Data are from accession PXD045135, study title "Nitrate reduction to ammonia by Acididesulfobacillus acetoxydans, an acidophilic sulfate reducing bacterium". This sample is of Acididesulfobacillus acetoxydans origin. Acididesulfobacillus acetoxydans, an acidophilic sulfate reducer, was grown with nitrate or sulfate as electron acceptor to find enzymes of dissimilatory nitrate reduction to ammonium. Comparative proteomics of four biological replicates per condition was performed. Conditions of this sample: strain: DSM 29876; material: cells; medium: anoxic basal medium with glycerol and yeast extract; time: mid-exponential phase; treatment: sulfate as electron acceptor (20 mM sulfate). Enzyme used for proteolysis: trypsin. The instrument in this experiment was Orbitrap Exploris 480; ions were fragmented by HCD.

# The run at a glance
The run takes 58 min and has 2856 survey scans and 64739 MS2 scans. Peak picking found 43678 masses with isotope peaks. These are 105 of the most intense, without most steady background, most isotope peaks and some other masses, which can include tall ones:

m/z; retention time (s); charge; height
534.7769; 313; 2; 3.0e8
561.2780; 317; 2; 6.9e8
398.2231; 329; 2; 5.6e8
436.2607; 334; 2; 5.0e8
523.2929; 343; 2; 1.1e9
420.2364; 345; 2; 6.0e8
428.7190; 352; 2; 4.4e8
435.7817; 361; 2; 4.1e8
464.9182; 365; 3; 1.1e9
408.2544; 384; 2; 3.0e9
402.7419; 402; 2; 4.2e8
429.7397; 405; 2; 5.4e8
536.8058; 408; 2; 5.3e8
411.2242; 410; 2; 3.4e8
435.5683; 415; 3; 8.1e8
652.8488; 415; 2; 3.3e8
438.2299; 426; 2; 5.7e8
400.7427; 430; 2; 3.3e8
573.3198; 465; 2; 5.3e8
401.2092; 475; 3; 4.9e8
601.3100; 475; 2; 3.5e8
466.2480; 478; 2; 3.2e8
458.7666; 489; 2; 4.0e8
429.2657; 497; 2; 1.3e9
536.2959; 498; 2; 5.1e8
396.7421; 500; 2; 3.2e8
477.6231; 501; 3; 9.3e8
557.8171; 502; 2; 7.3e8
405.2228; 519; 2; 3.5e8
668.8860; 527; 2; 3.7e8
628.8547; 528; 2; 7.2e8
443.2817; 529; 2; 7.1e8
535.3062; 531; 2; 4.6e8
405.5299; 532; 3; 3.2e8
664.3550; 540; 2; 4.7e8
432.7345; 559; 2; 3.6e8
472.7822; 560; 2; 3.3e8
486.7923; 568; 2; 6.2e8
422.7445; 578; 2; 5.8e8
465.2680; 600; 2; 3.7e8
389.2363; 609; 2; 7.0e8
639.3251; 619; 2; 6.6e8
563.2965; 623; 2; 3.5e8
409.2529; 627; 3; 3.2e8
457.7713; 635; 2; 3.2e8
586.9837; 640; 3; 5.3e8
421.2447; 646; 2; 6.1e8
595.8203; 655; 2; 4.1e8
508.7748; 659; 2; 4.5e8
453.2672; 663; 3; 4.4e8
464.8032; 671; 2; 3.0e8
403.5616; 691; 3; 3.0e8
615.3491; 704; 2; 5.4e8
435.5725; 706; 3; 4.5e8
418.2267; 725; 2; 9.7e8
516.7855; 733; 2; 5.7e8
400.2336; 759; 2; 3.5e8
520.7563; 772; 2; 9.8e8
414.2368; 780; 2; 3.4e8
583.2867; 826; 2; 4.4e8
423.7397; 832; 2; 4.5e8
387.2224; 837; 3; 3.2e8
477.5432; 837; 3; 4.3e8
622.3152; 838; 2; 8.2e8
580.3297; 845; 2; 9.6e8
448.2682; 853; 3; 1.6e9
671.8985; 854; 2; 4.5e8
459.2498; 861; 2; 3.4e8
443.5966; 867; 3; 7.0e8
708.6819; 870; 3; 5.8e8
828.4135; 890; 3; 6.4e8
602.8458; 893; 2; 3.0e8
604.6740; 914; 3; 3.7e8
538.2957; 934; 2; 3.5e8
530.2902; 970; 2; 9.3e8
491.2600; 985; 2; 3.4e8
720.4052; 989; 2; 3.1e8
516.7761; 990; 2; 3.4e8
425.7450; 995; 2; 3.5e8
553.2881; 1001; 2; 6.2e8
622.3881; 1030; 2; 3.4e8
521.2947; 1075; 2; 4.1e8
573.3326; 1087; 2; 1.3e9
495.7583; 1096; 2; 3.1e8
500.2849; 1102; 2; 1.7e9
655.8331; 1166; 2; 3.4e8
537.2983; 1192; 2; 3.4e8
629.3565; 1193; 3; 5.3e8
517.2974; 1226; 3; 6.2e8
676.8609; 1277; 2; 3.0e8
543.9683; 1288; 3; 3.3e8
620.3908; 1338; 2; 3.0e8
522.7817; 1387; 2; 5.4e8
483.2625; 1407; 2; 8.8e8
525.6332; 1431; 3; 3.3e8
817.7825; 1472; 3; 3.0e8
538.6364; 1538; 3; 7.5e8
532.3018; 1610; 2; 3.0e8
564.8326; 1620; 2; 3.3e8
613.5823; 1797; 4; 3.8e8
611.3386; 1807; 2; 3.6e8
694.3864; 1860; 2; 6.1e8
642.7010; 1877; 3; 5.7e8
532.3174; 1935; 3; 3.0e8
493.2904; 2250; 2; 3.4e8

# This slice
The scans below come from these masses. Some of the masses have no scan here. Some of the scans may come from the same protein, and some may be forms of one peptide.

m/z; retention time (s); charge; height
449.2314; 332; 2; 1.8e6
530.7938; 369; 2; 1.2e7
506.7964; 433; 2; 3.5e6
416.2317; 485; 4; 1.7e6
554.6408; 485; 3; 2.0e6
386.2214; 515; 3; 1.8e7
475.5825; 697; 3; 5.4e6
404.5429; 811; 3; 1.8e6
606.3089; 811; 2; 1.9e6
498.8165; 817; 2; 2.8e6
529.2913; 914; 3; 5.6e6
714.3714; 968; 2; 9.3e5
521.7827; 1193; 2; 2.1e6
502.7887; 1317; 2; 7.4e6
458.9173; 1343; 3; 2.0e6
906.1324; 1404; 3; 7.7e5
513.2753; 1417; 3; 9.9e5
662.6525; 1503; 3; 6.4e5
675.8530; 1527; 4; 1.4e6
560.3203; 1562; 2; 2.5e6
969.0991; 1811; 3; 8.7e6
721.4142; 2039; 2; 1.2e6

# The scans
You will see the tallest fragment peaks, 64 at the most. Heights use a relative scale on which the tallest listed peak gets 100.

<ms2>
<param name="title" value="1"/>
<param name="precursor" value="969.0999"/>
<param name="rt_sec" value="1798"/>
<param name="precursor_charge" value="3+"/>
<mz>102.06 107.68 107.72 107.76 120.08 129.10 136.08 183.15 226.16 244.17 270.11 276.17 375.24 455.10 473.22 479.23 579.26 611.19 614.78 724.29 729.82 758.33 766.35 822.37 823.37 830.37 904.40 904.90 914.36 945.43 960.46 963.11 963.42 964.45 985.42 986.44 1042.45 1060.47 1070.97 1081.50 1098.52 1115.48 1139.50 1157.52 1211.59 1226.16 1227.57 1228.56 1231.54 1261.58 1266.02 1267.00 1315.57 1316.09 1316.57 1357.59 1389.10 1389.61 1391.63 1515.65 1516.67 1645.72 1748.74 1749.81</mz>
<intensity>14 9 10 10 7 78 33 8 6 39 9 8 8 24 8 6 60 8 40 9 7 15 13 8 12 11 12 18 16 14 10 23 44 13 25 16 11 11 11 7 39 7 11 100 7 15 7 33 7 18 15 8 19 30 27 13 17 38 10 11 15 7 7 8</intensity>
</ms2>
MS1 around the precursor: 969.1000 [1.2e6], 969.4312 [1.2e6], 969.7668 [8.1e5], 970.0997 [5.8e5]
Ions assigned: no assignments
Putative IDs: unidentified

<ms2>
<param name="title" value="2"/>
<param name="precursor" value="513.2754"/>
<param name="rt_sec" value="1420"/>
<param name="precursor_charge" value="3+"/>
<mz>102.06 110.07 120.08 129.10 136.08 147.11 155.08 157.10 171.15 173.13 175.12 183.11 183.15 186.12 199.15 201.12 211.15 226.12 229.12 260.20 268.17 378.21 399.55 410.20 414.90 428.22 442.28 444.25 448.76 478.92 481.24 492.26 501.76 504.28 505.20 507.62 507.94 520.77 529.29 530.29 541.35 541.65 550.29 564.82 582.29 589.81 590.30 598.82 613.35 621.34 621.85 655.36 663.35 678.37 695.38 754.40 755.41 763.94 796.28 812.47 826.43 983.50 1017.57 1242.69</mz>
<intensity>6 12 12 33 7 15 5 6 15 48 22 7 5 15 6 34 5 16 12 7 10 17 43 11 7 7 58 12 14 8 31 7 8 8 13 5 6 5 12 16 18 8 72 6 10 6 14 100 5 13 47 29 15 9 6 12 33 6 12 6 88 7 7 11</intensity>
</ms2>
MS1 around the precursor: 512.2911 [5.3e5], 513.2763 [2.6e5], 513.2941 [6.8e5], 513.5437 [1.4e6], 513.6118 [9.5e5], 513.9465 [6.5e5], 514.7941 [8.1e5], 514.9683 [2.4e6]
Ions assigned: [(175.12, "y1+ +R"), (444.25, "y6++"), (501.76, "y7++ +D"), (550.29, "y8++ +P"), (598.82, "y9++ +P"), (399.55, "y9+++"), (655.36, "y10++ +L"), (229.12, "b2+ +EV"), (589.81, "y9-H2O++"), (590.30, "y9-NH3++"), (102.06, "a1+"), (201.12, "a2+")]
Putative IDs:
* EVLPPDELQWRR	90%
From: Hydantoinase/oxoprolinase (DEACI_2604, A0A8S0VXI1)
Probably co-isolated: VVDNPGLLPQSKYHLEIK, charge 4, m/z 513.29; its peaks: y1+ 147.11, b2+ 199.15, y2+ 260.20, b4+ 428.22, b6+ 582.29, y8+ 1017.57, y10+ 1242.69

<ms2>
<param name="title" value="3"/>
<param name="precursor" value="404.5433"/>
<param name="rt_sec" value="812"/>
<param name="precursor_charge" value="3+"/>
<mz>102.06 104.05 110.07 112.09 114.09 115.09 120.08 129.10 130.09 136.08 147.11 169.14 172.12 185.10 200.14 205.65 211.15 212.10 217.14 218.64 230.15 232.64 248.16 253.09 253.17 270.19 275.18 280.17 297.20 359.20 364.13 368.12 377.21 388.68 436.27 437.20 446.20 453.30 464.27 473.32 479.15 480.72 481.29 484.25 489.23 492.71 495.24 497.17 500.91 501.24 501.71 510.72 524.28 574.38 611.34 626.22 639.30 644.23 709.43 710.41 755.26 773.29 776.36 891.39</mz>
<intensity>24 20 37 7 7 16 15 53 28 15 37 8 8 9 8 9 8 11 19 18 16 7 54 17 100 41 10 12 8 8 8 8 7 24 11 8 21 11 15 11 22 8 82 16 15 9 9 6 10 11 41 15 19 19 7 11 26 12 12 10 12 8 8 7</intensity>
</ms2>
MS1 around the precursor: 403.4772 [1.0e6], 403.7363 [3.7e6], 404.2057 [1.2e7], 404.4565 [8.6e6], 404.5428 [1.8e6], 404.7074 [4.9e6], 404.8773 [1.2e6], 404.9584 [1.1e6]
Ions assigned: [(473.32, "y4+"), (574.38, "y5+ +T"), (484.25, "y8++ +DDY"), (217.14, "a2+"), (104.05, "M immonium"), (112.09, "R-NH3 immonium"), (136.08, "Y immonium")]
Putative IDs:
* MIDDYTAKVR	90%
From: Cro/C1-type HTH domain profile (DEACI_1313, A0A8S0X4A4)
Probably co-isolated: LRPNIEDHDFETK, charge 4, m/z 404.21; its peaks: y1+ 147.11, y2+ 248.16, b2+ 270.19, b4+ 481.29, y5+ 639.30, y6+ 776.36, y7+ 891.39

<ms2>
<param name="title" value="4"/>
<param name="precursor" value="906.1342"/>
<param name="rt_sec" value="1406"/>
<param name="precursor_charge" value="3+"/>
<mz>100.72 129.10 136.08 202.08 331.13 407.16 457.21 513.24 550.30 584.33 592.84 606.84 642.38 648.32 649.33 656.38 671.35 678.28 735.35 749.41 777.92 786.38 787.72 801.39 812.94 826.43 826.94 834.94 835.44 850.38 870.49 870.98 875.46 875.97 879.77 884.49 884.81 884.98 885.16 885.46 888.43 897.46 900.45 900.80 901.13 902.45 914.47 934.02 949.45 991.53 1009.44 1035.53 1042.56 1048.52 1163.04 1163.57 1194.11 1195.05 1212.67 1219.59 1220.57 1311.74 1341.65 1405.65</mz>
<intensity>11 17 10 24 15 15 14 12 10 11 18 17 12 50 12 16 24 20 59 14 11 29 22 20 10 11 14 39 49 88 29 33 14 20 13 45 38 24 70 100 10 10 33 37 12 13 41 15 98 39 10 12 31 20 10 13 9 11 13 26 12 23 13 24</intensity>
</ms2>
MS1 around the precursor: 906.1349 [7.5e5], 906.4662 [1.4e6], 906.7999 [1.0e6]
Ions assigned: [(648.32, "y6+"), (735.35, "y7+ +S"), (850.38, "y8+ +D"), (949.45, "y9+ +V"), (1048.52, "y10+ +V"), (1219.59, "y12+ +GN"), (1405.65, "y14+ +GE"), (202.08, "b2+ +SN"), (331.13, "b3+ +E"), (801.39, "b7+"), (914.47, "b8+ +I"), (1042.56, "b9+ +K"), (550.30, "b10++ +G"), (1212.67, "b11+ +L"), (606.84, "b11++"), (1311.74, "b12+ +V"), (656.38, "b12++"), (749.41, "b14++ +GE"), (777.92, "b15++ +G"), (834.94, "b16++ +N"), (884.49, "b17++ +V"), (934.02, "b18++ +V"), (991.53, "b19++ +D"), (671.35, "y7-CH4SO+"), (786.38, "y8-CH4SO+"), (1341.65, "y14-CH4SO+"), (513.24, "b5-H2O+"), (897.46, "b8-NH3+"), (826.43, "b16-NH3++"), (875.97, "b17-NH3++"), (900.45, "parent-NH3+++"), (826.94, "b16-NH3++ isotope"), (835.44, "b16++ isotope")]
Putative IDs:
* SNETVNRIKGLVGEGNVVDSPSAM(ox)AR	99%
From: CO dehydrogenase flavoprotein-like, FAD-binding, subdomain 2 (DEACI_0106, A0A8S0VVH4)

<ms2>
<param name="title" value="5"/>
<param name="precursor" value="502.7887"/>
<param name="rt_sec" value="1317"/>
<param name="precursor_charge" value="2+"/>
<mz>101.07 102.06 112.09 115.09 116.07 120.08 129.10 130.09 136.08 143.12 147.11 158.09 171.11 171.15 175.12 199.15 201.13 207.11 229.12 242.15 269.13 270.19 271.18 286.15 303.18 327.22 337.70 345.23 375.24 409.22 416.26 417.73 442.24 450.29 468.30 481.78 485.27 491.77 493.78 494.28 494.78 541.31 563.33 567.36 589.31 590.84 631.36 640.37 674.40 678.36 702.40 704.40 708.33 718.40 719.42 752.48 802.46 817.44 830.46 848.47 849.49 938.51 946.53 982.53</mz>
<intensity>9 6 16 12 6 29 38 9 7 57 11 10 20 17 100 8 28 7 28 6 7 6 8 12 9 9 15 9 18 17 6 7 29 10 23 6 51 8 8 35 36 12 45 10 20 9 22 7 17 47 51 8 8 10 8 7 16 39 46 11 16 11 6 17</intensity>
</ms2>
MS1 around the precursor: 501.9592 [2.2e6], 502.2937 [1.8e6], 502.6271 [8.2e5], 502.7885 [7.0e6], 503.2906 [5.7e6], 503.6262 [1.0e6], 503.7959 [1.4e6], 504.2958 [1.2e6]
Ions assigned: [(175.12, "y1+ +R"), (303.18, "y2+ +Q"), (416.26, "y3+ +L"), (563.33, "y4+ +F"), (678.36, "y5+ +D"), (417.73, "y6++ +R"), (171.11, "b2+ +GL"), (327.22, "b3+ +R"), (442.24, "b4+ +D"), (589.31, "b5+ +F"), (702.40, "b6+ +L"), (830.46, "b7+ +Q"), (158.09, "y1-NH3+"), (286.15, "y2-NH3+"), (817.44, "y6-NH3+"), (409.22, "y6-NH3++"), (143.12, "a2+"), (674.40, "a6+"), (802.46, "a7+"), (493.78, "parent-H2O++"), (494.28, "parent-NH3++"), (242.15, "internal LQ"), (270.19, "internal LR"), (101.07, "Q immonium"), (112.09, "R-NH3 immonium"), (120.08, "F immonium"), (494.78, "parent-NH3++ isotope")]
Putative IDs:
* GLRDFLQR	99%
From: Hydantoinase/oxoprolinase (DEACI_2604, A0A8S0VXI1)
Probably co-isolated: RFVLDSLR, charge 2, m/z 503.30; its peaks: y3+ 375.24, b5+ 631.36, b6+ 718.40, y7+ 849.49

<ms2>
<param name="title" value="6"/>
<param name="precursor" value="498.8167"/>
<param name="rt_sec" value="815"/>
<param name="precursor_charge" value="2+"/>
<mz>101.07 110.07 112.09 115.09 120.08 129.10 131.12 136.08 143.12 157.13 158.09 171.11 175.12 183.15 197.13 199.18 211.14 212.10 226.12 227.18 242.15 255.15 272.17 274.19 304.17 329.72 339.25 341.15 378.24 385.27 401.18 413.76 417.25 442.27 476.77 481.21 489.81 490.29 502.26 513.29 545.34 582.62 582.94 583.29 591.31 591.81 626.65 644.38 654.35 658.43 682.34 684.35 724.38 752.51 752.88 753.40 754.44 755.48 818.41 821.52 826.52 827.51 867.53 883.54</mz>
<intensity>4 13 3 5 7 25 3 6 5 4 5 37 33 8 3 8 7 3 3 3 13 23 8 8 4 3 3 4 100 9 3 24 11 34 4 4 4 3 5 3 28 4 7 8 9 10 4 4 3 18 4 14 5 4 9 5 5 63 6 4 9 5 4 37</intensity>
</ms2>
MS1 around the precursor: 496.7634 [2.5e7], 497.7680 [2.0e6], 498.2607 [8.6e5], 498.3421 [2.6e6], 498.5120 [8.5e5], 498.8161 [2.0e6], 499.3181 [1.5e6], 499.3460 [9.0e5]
Ions assigned: [(175.12, "y1+ +R"), (304.17, "y2+ +E"), (417.25, "y3+ +I"), (545.34, "y4+ +K"), (658.43, "y5+ +L"), (329.72, "y5++"), (755.48, "y6+ +P"), (378.24, "y6++"), (826.52, "y7+ +A"), (413.76, "y7++"), (883.54, "y8+ +G"), (442.27, "y8++"), (171.11, "b2+ +IG"), (242.15, "b3+ +A"), (158.09, "y1-NH3+"), (143.12, "a2+"), (489.81, "parent-H2O++"), (183.15, "internal PL-CO"), (211.14, "internal PL"), (226.12, "internal GAP"), (112.09, "R-NH3 immonium")]
Putative IDs:
* IGAPLKIER	99%
From: Homoserine dehydrogenase (DEACI_4103, A0A8S0X7G0)

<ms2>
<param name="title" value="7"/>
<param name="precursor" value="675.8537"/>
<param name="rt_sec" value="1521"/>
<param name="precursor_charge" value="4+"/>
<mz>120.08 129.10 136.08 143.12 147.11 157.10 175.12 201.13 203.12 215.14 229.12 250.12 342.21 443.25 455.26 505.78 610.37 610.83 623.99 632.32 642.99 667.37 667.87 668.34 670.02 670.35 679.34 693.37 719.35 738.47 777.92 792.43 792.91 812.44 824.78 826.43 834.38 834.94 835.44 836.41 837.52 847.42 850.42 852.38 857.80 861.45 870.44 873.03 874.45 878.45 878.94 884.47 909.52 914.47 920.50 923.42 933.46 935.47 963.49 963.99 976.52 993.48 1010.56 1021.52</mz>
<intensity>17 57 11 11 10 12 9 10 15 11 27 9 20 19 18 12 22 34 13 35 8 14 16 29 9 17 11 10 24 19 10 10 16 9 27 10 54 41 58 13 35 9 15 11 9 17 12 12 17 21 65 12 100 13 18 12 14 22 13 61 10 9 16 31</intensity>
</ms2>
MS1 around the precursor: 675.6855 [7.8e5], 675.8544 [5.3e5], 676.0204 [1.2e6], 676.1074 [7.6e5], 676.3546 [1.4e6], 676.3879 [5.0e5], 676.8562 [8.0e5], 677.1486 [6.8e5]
Compared with scan 4, this peptide measures about 16.00 Da lighter. Recurring here: that scan's b8+, b15++, b16++ and b17++. Moved by the same mass: that scan's y6+ to 632.32, y7+ to 719.35, y8+ to 834.38, y9+ to 933.46.
Ions assigned: [(175.12, "y1+ +R"), (632.32, "y6+"), (719.35, "y7+ +S"), (834.38, "y8+ +D"), (933.46, "y9+ +V"), (914.47, "b8+"), (777.92, "b15++"), (834.94, "b16++ +N"), (884.47, "b17++ +V"), (826.43, "b16-NH3++")]
Putative IDs:
* SNETVNRIKGLVGEGNVVDSPSAMAR	90%
From: CO dehydrogenase flavoprotein-like, FAD-binding, subdomain 2 (DEACI_0106, A0A8S0VVH4)

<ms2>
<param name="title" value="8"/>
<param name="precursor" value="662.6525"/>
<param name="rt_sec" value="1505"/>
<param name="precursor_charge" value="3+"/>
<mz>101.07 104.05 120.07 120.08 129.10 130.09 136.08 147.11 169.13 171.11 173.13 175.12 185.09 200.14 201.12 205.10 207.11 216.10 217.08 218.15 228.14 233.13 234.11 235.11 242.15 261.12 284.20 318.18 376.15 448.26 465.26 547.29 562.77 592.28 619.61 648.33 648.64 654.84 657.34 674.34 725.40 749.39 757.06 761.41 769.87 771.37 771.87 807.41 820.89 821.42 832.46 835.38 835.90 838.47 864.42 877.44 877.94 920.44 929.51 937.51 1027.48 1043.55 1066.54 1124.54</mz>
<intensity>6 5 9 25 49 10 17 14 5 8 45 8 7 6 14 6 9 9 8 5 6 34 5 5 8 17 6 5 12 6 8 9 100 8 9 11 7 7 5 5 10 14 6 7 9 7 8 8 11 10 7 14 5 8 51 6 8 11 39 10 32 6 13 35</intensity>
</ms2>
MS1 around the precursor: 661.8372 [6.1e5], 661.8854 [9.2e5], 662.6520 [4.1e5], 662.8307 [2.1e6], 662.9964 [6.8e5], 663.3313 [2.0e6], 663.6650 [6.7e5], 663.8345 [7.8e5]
Ions assigned: no assignments
Putative IDs: none found
Some peaks fit a peptide that may have been co-isolated: SLPYDTAEMGLK, charge 2, m/z 662.83; its peaks: y1+ 147.11, b2+ 201.12, y4+ 448.26, y6+ 648.33, y8+ 864.42, y9+ 1027.48, y10+ 1124.54

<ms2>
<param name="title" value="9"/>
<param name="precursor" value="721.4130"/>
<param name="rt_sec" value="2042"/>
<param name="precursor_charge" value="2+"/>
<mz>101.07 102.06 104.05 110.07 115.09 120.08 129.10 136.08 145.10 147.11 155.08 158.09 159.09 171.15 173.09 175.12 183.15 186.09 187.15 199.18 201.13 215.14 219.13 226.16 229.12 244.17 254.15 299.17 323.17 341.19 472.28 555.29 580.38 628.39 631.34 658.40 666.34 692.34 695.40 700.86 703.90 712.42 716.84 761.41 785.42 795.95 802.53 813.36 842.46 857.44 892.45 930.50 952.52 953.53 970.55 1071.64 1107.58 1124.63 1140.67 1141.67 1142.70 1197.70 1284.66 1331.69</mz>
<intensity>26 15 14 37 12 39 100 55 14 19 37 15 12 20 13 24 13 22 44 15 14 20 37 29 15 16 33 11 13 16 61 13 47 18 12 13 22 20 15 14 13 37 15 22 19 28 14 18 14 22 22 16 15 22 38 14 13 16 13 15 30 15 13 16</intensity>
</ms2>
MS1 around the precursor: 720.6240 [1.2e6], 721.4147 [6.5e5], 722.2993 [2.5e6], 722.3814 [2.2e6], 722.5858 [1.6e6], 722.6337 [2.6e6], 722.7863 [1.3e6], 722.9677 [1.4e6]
Ions assigned: [(219.13, "y2+ +SL"), (472.28, "y5+ +PGV"), (970.55, "b9+"), (1124.63, "b11+ +PG"), (201.13, "y2-H2O+"), (952.52, "b9-H2O+"), (953.53, "b9-NH3+"), (1107.58, "b11-NH3+"), (101.07, "a1+"), (120.08, "F immonium")]
Putative IDs:
* QFDPKGILAPGVSL	60%
From: CO dehydrogenase flavoprotein-like, FAD-binding, subdomain 2 (DEACI_0106, A0A8S0VVH4), if the peptide is right

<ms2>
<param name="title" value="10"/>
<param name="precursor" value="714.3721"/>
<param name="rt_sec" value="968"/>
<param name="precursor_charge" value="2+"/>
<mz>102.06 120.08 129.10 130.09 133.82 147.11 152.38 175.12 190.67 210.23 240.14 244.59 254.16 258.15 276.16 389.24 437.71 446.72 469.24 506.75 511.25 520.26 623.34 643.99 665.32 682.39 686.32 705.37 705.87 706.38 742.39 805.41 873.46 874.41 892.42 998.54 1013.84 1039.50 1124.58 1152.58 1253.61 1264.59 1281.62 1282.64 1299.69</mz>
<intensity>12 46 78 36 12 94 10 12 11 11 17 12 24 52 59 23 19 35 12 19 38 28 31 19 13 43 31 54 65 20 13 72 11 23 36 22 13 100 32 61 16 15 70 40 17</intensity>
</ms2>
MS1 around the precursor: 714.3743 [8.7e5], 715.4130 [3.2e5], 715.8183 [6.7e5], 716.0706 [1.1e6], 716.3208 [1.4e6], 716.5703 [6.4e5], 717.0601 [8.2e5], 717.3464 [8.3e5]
Ions assigned: [(147.11, "y1+ +K"), (276.16, "y2+ +E"), (389.24, "y3+ +L"), (623.34, "y5+ +SF"), (254.16, "b2+ +RP"), (805.41, "b7+"), (892.42, "b8+ +S"), (446.72, "b8++"), (1039.50, "b9+ +F"), (520.26, "b9++"), (1152.58, "b10+ +L"), (1281.62, "b11+ +E"), (129.10, "y1-H2O+"), (130.09, "y1-NH3+"), (258.15, "y2-H2O+"), (1253.61, "y11-H2O+"), (874.41, "b8-H2O+"), (437.71, "b8-H2O++"), (511.25, "b9-H2O++"), (1264.59, "b11-NH3+"), (1124.58, "a10+"), (705.37, "parent-H2O++"), (102.06, "E immonium"), (120.08, "F immonium"), (705.87, "parent-H2O++ isotope")]
Putative IDs:
* RPHAEVDSFLEK	99%
From: Hydantoinase/oxoprolinase (DEACI_2604, A0A8S0VXI1)

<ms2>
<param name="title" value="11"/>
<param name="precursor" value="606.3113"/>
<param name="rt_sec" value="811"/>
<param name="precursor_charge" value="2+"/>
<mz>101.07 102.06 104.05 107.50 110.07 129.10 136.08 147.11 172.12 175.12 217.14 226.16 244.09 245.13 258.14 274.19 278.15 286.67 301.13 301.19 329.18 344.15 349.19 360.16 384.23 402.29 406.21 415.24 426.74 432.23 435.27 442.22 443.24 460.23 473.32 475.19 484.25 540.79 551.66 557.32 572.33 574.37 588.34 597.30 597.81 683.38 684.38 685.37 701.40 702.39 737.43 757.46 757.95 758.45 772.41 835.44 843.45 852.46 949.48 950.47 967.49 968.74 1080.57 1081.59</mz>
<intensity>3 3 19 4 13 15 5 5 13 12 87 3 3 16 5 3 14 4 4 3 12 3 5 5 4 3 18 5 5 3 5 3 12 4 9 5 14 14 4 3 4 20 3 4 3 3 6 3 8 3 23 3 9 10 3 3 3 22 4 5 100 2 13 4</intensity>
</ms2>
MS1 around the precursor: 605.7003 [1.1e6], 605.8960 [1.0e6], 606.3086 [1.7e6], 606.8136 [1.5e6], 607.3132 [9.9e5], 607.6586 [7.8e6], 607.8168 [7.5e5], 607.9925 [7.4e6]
Same neutral mass as scan 3, in a different charge state and at about the same time. Recurring here: scan 3's y4+, y5+ and y8++.
Ions assigned: [(175.12, "y1+ +R"), (274.19, "y2+ +V"), (402.29, "y3+ +K"), (473.32, "y4+ +A"), (574.37, "y5+ +T"), (737.43, "y6+ +Y"), (852.46, "y7+ +D"), (426.74, "y7++"), (967.49, "y8+ +D"), (484.25, "y8++"), (1080.57, "y9+ +I"), (540.79, "y9++"), (245.13, "b2+ +MI"), (360.16, "b3+ +D"), (475.19, "b4+ +D"), (835.44, "y7-NH3+"), (949.48, "y8-H2O+"), (950.47, "y8-NH3+"), (217.14, "a2+"), (597.30, "parent-H2O++"), (301.19, "internal TAK"), (344.15, "internal IDD"), (104.05, "M immonium"), (136.08, "Y immonium")]
Putative IDs:
* MIDDYTAKVR	99%
From: Cro/C1-type HTH domain profile (DEACI_1313, A0A8S0X4A4)
Probably co-isolated: RAGSAPKDQAQDQETHGGATSSAAEHFLR, charge 5, m/z 605.50; its peaks: y3+ 435.27, b5+ 443.24, y4+ 572.33, y6+ 772.41, y7+ 843.45

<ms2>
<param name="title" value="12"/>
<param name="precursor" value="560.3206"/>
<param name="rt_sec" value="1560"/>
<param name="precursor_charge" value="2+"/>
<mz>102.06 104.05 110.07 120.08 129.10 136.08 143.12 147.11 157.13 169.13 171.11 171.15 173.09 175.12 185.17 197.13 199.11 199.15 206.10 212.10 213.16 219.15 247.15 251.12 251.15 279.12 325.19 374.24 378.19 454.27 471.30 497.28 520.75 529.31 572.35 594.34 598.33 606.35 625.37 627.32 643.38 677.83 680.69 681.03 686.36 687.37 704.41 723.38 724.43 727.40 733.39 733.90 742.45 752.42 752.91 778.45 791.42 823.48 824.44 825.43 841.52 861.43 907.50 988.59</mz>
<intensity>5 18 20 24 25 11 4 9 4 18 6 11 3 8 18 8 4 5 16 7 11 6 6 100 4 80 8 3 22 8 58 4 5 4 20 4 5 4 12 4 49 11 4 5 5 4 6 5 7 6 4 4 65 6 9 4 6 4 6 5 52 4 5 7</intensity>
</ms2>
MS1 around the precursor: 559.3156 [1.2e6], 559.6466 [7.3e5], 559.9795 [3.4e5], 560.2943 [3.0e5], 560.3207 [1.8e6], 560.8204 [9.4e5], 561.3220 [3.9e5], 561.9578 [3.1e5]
Ions assigned: [(147.11, "y1+ +K"), (374.24, "y3+ +NL"), (471.30, "y4+ +P"), (572.35, "y5+ +T"), (643.38, "y6+ +A"), (742.45, "y7+ +V"), (841.52, "y8+ +V"), (988.59, "y9+ +F"), (279.12, "b2+ +MF"), (378.19, "b3+ +V"), (129.10, "y1-H2O+"), (454.27, "y4-NH3+"), (625.37, "y6-H2O+"), (251.12, "a2+"), (143.12, "internal VA-CO"), (171.11, "internal VA"), (171.15, "internal VV-CO"), (173.09, "internal AT"), (199.11, "internal TP"), (199.15, "internal VV"), (212.10, "internal PN"), (219.15, "internal FV-CO"), (247.15, "internal FV"), (325.19, "internal PNL"), (104.05, "M immonium"), (120.08, "F immonium")]
Putative IDs:
* MFVVATPNLK	99%
From: GIY-YIG nuclease superfamily (DEACI_1956, A0A8S0WGY0)

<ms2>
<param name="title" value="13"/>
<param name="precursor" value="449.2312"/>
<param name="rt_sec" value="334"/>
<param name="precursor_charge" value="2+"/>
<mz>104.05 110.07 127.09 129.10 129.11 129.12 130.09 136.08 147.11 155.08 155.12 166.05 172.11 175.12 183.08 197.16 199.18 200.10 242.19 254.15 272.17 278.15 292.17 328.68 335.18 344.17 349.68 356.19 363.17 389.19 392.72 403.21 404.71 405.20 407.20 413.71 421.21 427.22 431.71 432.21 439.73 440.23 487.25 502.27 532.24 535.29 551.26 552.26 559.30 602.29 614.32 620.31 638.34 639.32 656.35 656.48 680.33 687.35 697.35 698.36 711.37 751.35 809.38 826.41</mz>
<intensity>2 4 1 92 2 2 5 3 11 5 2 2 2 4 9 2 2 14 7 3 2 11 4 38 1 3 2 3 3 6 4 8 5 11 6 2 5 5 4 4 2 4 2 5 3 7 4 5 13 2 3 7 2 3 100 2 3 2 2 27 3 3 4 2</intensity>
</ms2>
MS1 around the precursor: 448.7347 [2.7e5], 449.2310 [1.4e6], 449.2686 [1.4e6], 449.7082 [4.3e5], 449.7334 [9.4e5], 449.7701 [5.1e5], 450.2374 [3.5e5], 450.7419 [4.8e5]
Ions assigned: [(147.11, "y1+ +K"), (278.15, "y2+ +M"), (407.20, "y3+ +E"), (535.29, "y4+ +K"), (698.36, "y5+ +Y"), (349.68, "y5++"), (826.41, "y6+ +Q"), (413.71, "y6++"), (200.10, "b2+ +AQ"), (363.17, "b3+ +Y"), (620.31, "b5+ +KE"), (751.35, "b6+ +M"), (129.10, "y1-H2O+"), (130.09, "y1-NH3+"), (389.19, "y3-H2O+"), (809.38, "y6-NH3+"), (404.71, "y6-H2O++"), (405.20, "y6-NH3++"), (183.08, "b2-NH3+"), (602.29, "b5-H2O+"), (172.11, "a2+"), (335.18, "a3+"), (440.23, "parent-H2O++"), (421.21, "internal YKE"), (104.05, "M immonium"), (136.08, "Y immonium")]
Putative IDs:
* AQYKEMK	99%
From: GIY-YIG nuclease superfamily (DEACI_1956, A0A8S0WGY0)

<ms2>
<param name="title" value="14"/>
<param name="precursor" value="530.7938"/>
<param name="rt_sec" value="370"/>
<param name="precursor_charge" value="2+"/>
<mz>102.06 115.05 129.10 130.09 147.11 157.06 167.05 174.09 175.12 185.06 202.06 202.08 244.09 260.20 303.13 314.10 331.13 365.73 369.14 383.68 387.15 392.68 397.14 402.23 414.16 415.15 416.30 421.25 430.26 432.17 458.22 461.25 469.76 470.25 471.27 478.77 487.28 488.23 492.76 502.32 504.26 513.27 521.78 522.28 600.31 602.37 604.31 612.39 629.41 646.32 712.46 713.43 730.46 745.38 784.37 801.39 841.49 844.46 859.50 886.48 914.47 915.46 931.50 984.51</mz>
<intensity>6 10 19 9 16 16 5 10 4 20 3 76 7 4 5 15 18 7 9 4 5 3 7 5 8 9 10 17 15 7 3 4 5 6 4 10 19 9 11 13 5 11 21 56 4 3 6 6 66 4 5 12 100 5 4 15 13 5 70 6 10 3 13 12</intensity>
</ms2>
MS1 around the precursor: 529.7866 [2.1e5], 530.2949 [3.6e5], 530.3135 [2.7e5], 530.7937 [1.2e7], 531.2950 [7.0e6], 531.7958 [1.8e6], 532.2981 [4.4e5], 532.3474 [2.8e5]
Relative to scan 4, the neutral mass is about 1655.81 Da lighter. The peaks in common include scan 4's b2+, b3+, b7+ and b8+.
Ions assigned: [(147.11, "y1+ +K"), (260.20, "y2+ +I"), (416.30, "y3+ +R"), (629.41, "y5+ +VN"), (730.46, "y6+ +T"), (365.73, "y6++"), (859.50, "y7+ +E"), (430.26, "y7++"), (487.28, "y8++ +N"), (202.08, "b2+ +SN"), (331.13, "b3+ +E"), (432.17, "b4+ +T"), (801.39, "b7+ +VNR"), (914.47, "b8+ +I"), (129.10, "y1-H2O+"), (130.09, "y1-NH3+"), (612.39, "y5-NH3+"), (713.43, "y6-NH3+"), (841.49, "y7-H2O+"), (421.25, "y7-H2O++"), (478.77, "y8-NH3++"), (185.06, "b2-NH3+"), (314.10, "b3-NH3+"), (414.16, "b4-H2O+"), (415.15, "b4-NH3+"), (784.37, "b7-NH3+"), (392.68, "b7-NH3++"), (174.09, "a2+"), (303.13, "a3+"), (886.48, "a8+"), (521.78, "parent-H2O++"), (522.28, "parent-NH3++"), (244.09, "internal NE"), (471.27, "internal TVNR"), (102.06, "E immonium")]
Putative IDs:
* SNETVNRIK	99%
From: CO dehydrogenase flavoprotein-like, FAD-binding, subdomain 2 (DEACI_0106, A0A8S0VVH4)

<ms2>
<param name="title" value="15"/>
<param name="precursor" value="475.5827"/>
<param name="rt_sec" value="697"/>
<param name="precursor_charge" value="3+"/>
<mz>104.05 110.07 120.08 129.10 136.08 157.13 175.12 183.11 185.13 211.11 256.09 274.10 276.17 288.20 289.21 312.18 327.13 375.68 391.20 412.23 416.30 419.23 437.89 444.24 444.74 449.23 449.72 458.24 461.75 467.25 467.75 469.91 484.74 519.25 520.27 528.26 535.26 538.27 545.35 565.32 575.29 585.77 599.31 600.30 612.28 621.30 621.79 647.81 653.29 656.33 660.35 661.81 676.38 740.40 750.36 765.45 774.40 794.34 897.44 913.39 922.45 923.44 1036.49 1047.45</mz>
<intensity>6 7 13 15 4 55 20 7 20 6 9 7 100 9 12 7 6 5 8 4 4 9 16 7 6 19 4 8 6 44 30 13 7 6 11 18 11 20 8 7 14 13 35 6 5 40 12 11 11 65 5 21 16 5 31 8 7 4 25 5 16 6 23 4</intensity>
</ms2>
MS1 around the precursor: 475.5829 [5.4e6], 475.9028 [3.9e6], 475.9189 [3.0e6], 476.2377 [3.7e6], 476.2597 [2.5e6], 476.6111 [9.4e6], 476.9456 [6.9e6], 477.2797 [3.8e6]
Ions assigned: [(175.12, "y1+ +R"), (276.17, "y2+ +T"), (391.20, "y3+ +D"), (538.27, "y4+ +F"), (653.29, "y5+ +D"), (375.68, "y6++ +P"), (535.26, "y8++ +RY"), (599.31, "y9++ +K"), (656.33, "y10++ +N"), (437.89, "y10+++"), (444.24, "b7++"), (575.29, "b9++ +FD"), (647.81, "y10-NH3++"), (211.11, "b2-NH3+"), (469.91, "parent-NH3+++"), (120.08, "F immonium"), (136.08, "Y immonium")]
Putative IDs:
* LNKRYPDFDTR	99%
From: Maebl (DEACI_1944, A0A8S0WQ07)

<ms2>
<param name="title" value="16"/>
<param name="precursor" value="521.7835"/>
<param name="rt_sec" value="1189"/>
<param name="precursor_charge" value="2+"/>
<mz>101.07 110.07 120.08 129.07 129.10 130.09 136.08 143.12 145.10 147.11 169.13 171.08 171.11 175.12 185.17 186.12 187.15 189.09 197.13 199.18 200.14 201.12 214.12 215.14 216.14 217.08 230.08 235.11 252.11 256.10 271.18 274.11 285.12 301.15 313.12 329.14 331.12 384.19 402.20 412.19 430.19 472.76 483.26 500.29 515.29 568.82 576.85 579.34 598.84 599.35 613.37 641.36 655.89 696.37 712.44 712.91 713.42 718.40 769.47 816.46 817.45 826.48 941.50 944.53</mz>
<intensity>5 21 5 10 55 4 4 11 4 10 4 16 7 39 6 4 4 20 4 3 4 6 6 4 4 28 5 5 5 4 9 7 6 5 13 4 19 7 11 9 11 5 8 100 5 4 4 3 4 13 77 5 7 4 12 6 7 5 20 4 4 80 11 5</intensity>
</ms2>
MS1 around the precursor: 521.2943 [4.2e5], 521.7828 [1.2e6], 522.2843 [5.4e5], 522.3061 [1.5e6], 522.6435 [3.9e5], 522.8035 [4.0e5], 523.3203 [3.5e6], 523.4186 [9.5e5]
Ions assigned: [(175.12, "y1+ +R"), (500.29, "y4+ +PLD"), (613.37, "y5+ +L"), (712.44, "y6+ +V"), (769.47, "y7+ +G"), (826.48, "y8+ +G"), (941.50, "y9+ +D"), (217.08, "b2+ +TD"), (274.11, "b3+ +G"), (331.12, "b4+ +G"), (430.19, "b5+ +V"), (483.26, "y4-NH3+"), (256.10, "b3-H2O+"), (313.12, "b4-H2O+"), (412.19, "b5-H2O+"), (189.09, "a2+"), (402.20, "a5+"), (214.12, "internal GGV"), (230.08, "internal DGG")]
Putative IDs:
* TDGGVLPLDR	99%
From: Hydantoinase/oxoprolinase (DEACI_2604, A0A8S0VXI1)

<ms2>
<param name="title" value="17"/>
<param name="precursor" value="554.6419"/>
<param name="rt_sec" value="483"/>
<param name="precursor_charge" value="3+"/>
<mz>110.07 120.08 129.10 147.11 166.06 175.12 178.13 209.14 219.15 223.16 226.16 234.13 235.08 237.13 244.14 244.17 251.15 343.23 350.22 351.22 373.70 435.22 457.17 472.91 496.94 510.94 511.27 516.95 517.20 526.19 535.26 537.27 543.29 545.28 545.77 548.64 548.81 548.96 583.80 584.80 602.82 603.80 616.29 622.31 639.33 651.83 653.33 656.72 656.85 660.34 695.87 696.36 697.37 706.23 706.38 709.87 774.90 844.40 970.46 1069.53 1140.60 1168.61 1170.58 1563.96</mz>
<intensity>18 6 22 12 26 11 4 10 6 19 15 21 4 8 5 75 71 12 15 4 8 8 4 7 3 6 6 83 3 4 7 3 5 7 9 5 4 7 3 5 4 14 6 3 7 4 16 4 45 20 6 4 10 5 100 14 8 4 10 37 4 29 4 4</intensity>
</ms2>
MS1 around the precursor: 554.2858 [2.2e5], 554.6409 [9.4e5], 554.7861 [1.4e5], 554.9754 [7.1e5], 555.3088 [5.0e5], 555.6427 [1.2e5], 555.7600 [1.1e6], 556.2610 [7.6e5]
Ions assigned: [(147.11, "y1+ +K"), (244.17, "y2+ +P"), (343.23, "y3+ +V"), (548.81, "y9++"), (656.85, "y11++ +SE"), (706.38, "y12++ +V"), (516.95, "y13+++ +H"), (251.15, "b2+ +LH"), (350.22, "b3+ +V"), (660.34, "b11++"), (709.87, "b12++ +V"), (129.10, "y1-H2O+"), (226.16, "y2-H2O+"), (651.83, "b11-NH3++"), (223.16, "a2+"), (548.64, "parent-H2O+++"), (548.96, "parent-NH3+++"), (209.14, "internal HV-CO"), (237.13, "internal HV"), (110.07, "H immonium")]
Putative IDs:
* LHVSERPEKQDVPK	99%
From: Maebl (DEACI_1944, A0A8S0WQ07)

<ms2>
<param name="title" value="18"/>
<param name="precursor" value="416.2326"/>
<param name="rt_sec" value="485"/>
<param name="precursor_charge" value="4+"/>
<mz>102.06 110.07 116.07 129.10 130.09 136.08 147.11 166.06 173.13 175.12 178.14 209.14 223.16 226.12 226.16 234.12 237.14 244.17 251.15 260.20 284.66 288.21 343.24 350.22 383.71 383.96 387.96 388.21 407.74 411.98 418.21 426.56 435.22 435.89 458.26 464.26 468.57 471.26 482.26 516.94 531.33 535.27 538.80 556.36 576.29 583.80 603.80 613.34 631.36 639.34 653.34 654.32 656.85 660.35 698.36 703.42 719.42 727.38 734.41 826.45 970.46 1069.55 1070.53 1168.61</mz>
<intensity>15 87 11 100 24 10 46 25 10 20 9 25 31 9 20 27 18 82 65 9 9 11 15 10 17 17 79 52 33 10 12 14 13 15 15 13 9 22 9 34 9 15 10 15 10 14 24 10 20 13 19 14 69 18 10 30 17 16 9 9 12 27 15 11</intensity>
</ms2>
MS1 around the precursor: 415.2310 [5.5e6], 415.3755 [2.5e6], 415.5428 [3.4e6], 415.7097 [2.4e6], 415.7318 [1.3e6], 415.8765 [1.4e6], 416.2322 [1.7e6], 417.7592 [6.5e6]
The same neutral mass as scan 17, at another charge and at about the same time. Shared peaks include scan 17's b2+, b3+, b11++, y1+, y2+, y3+, y11++ and y13+++.
Ions assigned: [(147.11, "y1+ +K"), (244.17, "y2+ +P"), (343.24, "y3+ +V"), (458.26, "y4+ +D"), (613.34, "y10++"), (656.85, "y11++ +S"), (471.26, "y12+++ +V"), (516.94, "y13+++ +H"), (387.96, "y13++++"), (251.15, "b2+ +LH"), (350.22, "b3+ +V"), (538.80, "b9++"), (660.35, "b11++ +QD"), (129.10, "y1-H2O+"), (130.09, "y1-NH3+"), (226.16, "y2-H2O+"), (284.66, "y5-H2O++"), (826.45, "y7-NH3+"), (223.16, "a2+"), (411.98, "parent-NH3++++"), (102.06, "E immonium"), (110.07, "H immonium"), (388.21, "y13++++ isotope")]
Putative IDs:
* LHVSERPEKQDVPK	99%
From: Maebl (DEACI_1944, A0A8S0WQ07)

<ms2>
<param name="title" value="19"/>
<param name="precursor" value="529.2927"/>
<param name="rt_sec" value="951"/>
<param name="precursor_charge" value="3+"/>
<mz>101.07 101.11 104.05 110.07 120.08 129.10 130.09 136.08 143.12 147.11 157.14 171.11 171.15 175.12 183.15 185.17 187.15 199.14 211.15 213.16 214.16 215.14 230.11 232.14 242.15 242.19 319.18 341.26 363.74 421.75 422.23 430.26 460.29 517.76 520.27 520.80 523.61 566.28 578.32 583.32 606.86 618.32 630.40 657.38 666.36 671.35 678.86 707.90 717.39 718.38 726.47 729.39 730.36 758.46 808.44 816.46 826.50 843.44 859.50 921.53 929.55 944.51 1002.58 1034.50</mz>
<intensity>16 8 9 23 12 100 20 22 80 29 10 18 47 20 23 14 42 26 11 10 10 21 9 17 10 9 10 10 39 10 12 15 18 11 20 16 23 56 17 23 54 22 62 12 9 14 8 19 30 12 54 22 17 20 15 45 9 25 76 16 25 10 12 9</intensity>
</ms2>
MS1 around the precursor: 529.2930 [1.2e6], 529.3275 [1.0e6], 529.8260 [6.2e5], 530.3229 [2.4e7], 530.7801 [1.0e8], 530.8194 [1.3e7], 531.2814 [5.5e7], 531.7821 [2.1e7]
Ions assigned: [(147.11, "y1+ +K"), (808.44, "y6+"), (921.53, "y7+ +I"), (578.32, "y9++ +PH"), (678.86, "y11++ +SN"), (729.39, "y12++ +T"), (129.10, "y1-H2O+"), (130.09, "y1-NH3+"), (242.19, "y2-H2O+"), (520.80, "y8-H2O++"), (101.11, "a1+"), (523.61, "parent-NH3+++"), (110.07, "H immonium"), (120.08, "F immonium"), (136.08, "Y immonium")]
Putative IDs:
* KTSNPHITHYFIK	99%
From: Maebl (DEACI_1944, A0A8S0WQ07)

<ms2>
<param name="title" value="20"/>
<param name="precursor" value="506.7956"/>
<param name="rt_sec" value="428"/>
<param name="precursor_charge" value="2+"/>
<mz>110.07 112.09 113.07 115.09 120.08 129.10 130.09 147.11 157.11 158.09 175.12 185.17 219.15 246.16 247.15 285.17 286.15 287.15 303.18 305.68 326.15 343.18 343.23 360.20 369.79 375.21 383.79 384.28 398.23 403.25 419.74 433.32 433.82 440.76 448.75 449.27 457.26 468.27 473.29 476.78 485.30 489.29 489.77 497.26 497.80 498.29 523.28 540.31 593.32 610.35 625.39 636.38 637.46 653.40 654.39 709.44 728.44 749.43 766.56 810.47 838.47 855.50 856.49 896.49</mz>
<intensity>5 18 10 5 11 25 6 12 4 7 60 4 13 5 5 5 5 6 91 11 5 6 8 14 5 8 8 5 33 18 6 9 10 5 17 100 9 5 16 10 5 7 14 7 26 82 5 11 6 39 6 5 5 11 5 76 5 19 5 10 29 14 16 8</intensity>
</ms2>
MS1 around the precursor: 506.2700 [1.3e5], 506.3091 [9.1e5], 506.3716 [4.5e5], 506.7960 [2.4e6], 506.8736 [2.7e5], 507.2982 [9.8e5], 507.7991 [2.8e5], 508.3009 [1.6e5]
Ions assigned: [(175.12, "y1+ +R"), (303.18, "y2+ +Q"), (360.20, "y3+ +G"), (473.29, "y4+ +L"), (610.35, "y5+ +H"), (305.68, "y5++"), (457.26, "y7++ +FR"), (247.15, "b2+ +VF"), (403.25, "b3+ +R"), (540.31, "b4+ +H"), (653.40, "b5+ +L"), (838.47, "b7+ +GQ"), (419.74, "b7++"), (157.11, "y1-H2O+"), (158.09, "y1-NH3+"), (285.17, "y2-H2O+"), (286.15, "y2-NH3+"), (343.18, "y3-NH3+"), (593.32, "y5-NH3+"), (749.43, "y6-NH3+"), (375.21, "y6-NH3++"), (896.49, "y7-NH3+"), (448.75, "y7-NH3++"), (523.28, "b4-NH3+"), (219.15, "a2+"), (625.39, "a5+"), (810.47, "a7+"), (497.80, "parent-H2O++"), (498.29, "parent-NH3++"), (110.07, "H immonium"), (112.09, "R-NH3 immonium"), (120.08, "F immonium")]
Putative IDs:
* VFRHLGQR	99%
From: Cro/C1-type HTH domain profile (DEACI_1313, A0A8S0X4A4)

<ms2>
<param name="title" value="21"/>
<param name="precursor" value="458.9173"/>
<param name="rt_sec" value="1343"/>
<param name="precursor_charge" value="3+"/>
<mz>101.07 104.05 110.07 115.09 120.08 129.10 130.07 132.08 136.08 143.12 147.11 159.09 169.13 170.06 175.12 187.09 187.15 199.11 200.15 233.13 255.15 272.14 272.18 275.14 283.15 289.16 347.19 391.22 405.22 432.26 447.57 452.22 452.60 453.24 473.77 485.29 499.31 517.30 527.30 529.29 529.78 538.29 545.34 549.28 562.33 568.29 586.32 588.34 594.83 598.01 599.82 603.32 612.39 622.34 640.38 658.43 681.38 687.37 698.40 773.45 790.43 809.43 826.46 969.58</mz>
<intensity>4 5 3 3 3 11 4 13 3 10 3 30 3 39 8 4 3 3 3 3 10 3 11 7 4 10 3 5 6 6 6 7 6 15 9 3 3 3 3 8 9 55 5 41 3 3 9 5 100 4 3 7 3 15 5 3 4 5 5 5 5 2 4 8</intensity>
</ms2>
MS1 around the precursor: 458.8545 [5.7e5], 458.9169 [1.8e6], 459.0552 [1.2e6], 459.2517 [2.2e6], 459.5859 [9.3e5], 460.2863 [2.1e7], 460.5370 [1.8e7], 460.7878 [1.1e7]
Ions assigned: [(175.12, "y1+ +R"), (289.16, "y3+ +GG"), (452.22, "y4+ +Y"), (549.28, "y5+ +P"), (275.14, "y5++"), (790.43, "y7+ +LQ"), (473.77, "y8++ +R"), (538.29, "y9++ +E"), (594.83, "y10++ +L"), (698.40, "b5+"), (826.46, "b6+ +Q"), (529.29, "y9-H2O++"), (529.78, "y9-NH3++"), (586.32, "y10-NH3++"), (568.29, "b4-NH3+"), (681.38, "b5-NH3+"), (809.43, "b6-NH3+"), (405.22, "b6-NH3++"), (272.18, "a2+"), (453.24, "parent-NH3+++"), (527.30, "internal ERLQ"), (101.07, "Q immonium"), (136.08, "Y immonium"), (159.09, "W immonium")]
Putative IDs:
* WLERLQPYGGR	99%
From: GIY-YIG nuclease superfamily (DEACI_1956, A0A8S0WGY0)

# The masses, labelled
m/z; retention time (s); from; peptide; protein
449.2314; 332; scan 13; AQYKEMK; GIY-YIG nuclease superfamily (A0A8S0WGY0)
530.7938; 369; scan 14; SNETVNRIK; CO dehydrogenase flavoprotein-like, FAD-binding, subdomain 2 (A0A8S0VVH4)
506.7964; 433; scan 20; VFRHLGQR; Cro/C1-type HTH domain profile (A0A8S0X4A4)
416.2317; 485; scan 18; LHVSERPEKQDVPK; Maebl (A0A8S0WQ07)
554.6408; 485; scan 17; LHVSERPEKQDVPK; Maebl (A0A8S0WQ07)
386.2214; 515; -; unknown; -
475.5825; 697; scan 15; LNKRYPDFDTR; Maebl (A0A8S0WQ07)
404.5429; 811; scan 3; MIDDYTAKVR; Cro/C1-type HTH domain profile (A0A8S0X4A4)
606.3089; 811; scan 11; MIDDYTAKVR; Cro/C1-type HTH domain profile (A0A8S0X4A4)
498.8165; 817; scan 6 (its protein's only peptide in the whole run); IGAPLKIER; Homoserine dehydrogenase (A0A8S0X7G0) (rests on one peptide)
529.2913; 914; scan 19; KTSNPHITHYFIK; Maebl (A0A8S0WQ07)
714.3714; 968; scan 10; RPHAEVDSFLEK; Hydantoinase/oxoprolinase (A0A8S0VXI1)
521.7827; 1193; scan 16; TDGGVLPLDR; Hydantoinase/oxoprolinase (A0A8S0VXI1)
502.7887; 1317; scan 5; GLRDFLQR; Hydantoinase/oxoprolinase (A0A8S0VXI1)
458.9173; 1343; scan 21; WLERLQPYGGR; GIY-YIG nuclease superfamily (A0A8S0WGY0)
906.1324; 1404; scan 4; SNETVNRIKGLVGEGNVVDSPSAM(ox)AR; CO dehydrogenase flavoprotein-like, FAD-binding, subdomain 2 (A0A8S0VVH4)
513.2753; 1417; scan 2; EVLPPDELQWRR; Hydantoinase/oxoprolinase (A0A8S0VXI1)
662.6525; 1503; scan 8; unknown; -
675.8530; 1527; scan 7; SNETVNRIKGLVGEGNVVDSPSAMAR; CO dehydrogenase flavoprotein-like, FAD-binding, subdomain 2 (A0A8S0VVH4)
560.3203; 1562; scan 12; MFVVATPNLK; GIY-YIG nuclease superfamily (A0A8S0WGY0)
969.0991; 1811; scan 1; unknown; -
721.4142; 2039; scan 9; QFDPKGILAPGVSL (uncertain); CO dehydrogenase flavoprotein-like, FAD-binding, subdomain 2 (A0A8S0VVH4), if the peptide is right

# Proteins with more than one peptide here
- Scans 2, 5, 10 and 16: 4 peptides of Hydantoinase/oxoprolinase (DEACI_2604, A0A8S0VXI1). These scans cover residues 112-123, 221-230, 429-436 and 492-503 of its 567 residues.
- Scans 3, 11 and 20: 2 peptides of Cro/C1-type HTH domain profile (DEACI_1313, A0A8S0X4A4). These scans cover residues 4-11 and 103-112 of its 116 residues.
- Scans 4, 7 and 14: 2 peptides of CO dehydrogenase flavoprotein-like, FAD-binding, subdomain 2 (DEACI_0106, A0A8S0VVH4). These scans cover residues 2-27 of its 433 residues. Scan 9 may belong here too.
- Scans 12, 13 and 21: 3 peptides of GIY-YIG nuclease superfamily (DEACI_1956, A0A8S0WGY0). These scans cover residues 326-332, 348-357 and 417-427 of its 436 residues.
- Scans 15, 17, 18 and 19: 3 peptides of Maebl (DEACI_1944, A0A8S0WQ07). These scans cover residues 153-166, 202-212 and 235-247 of its 253 residues.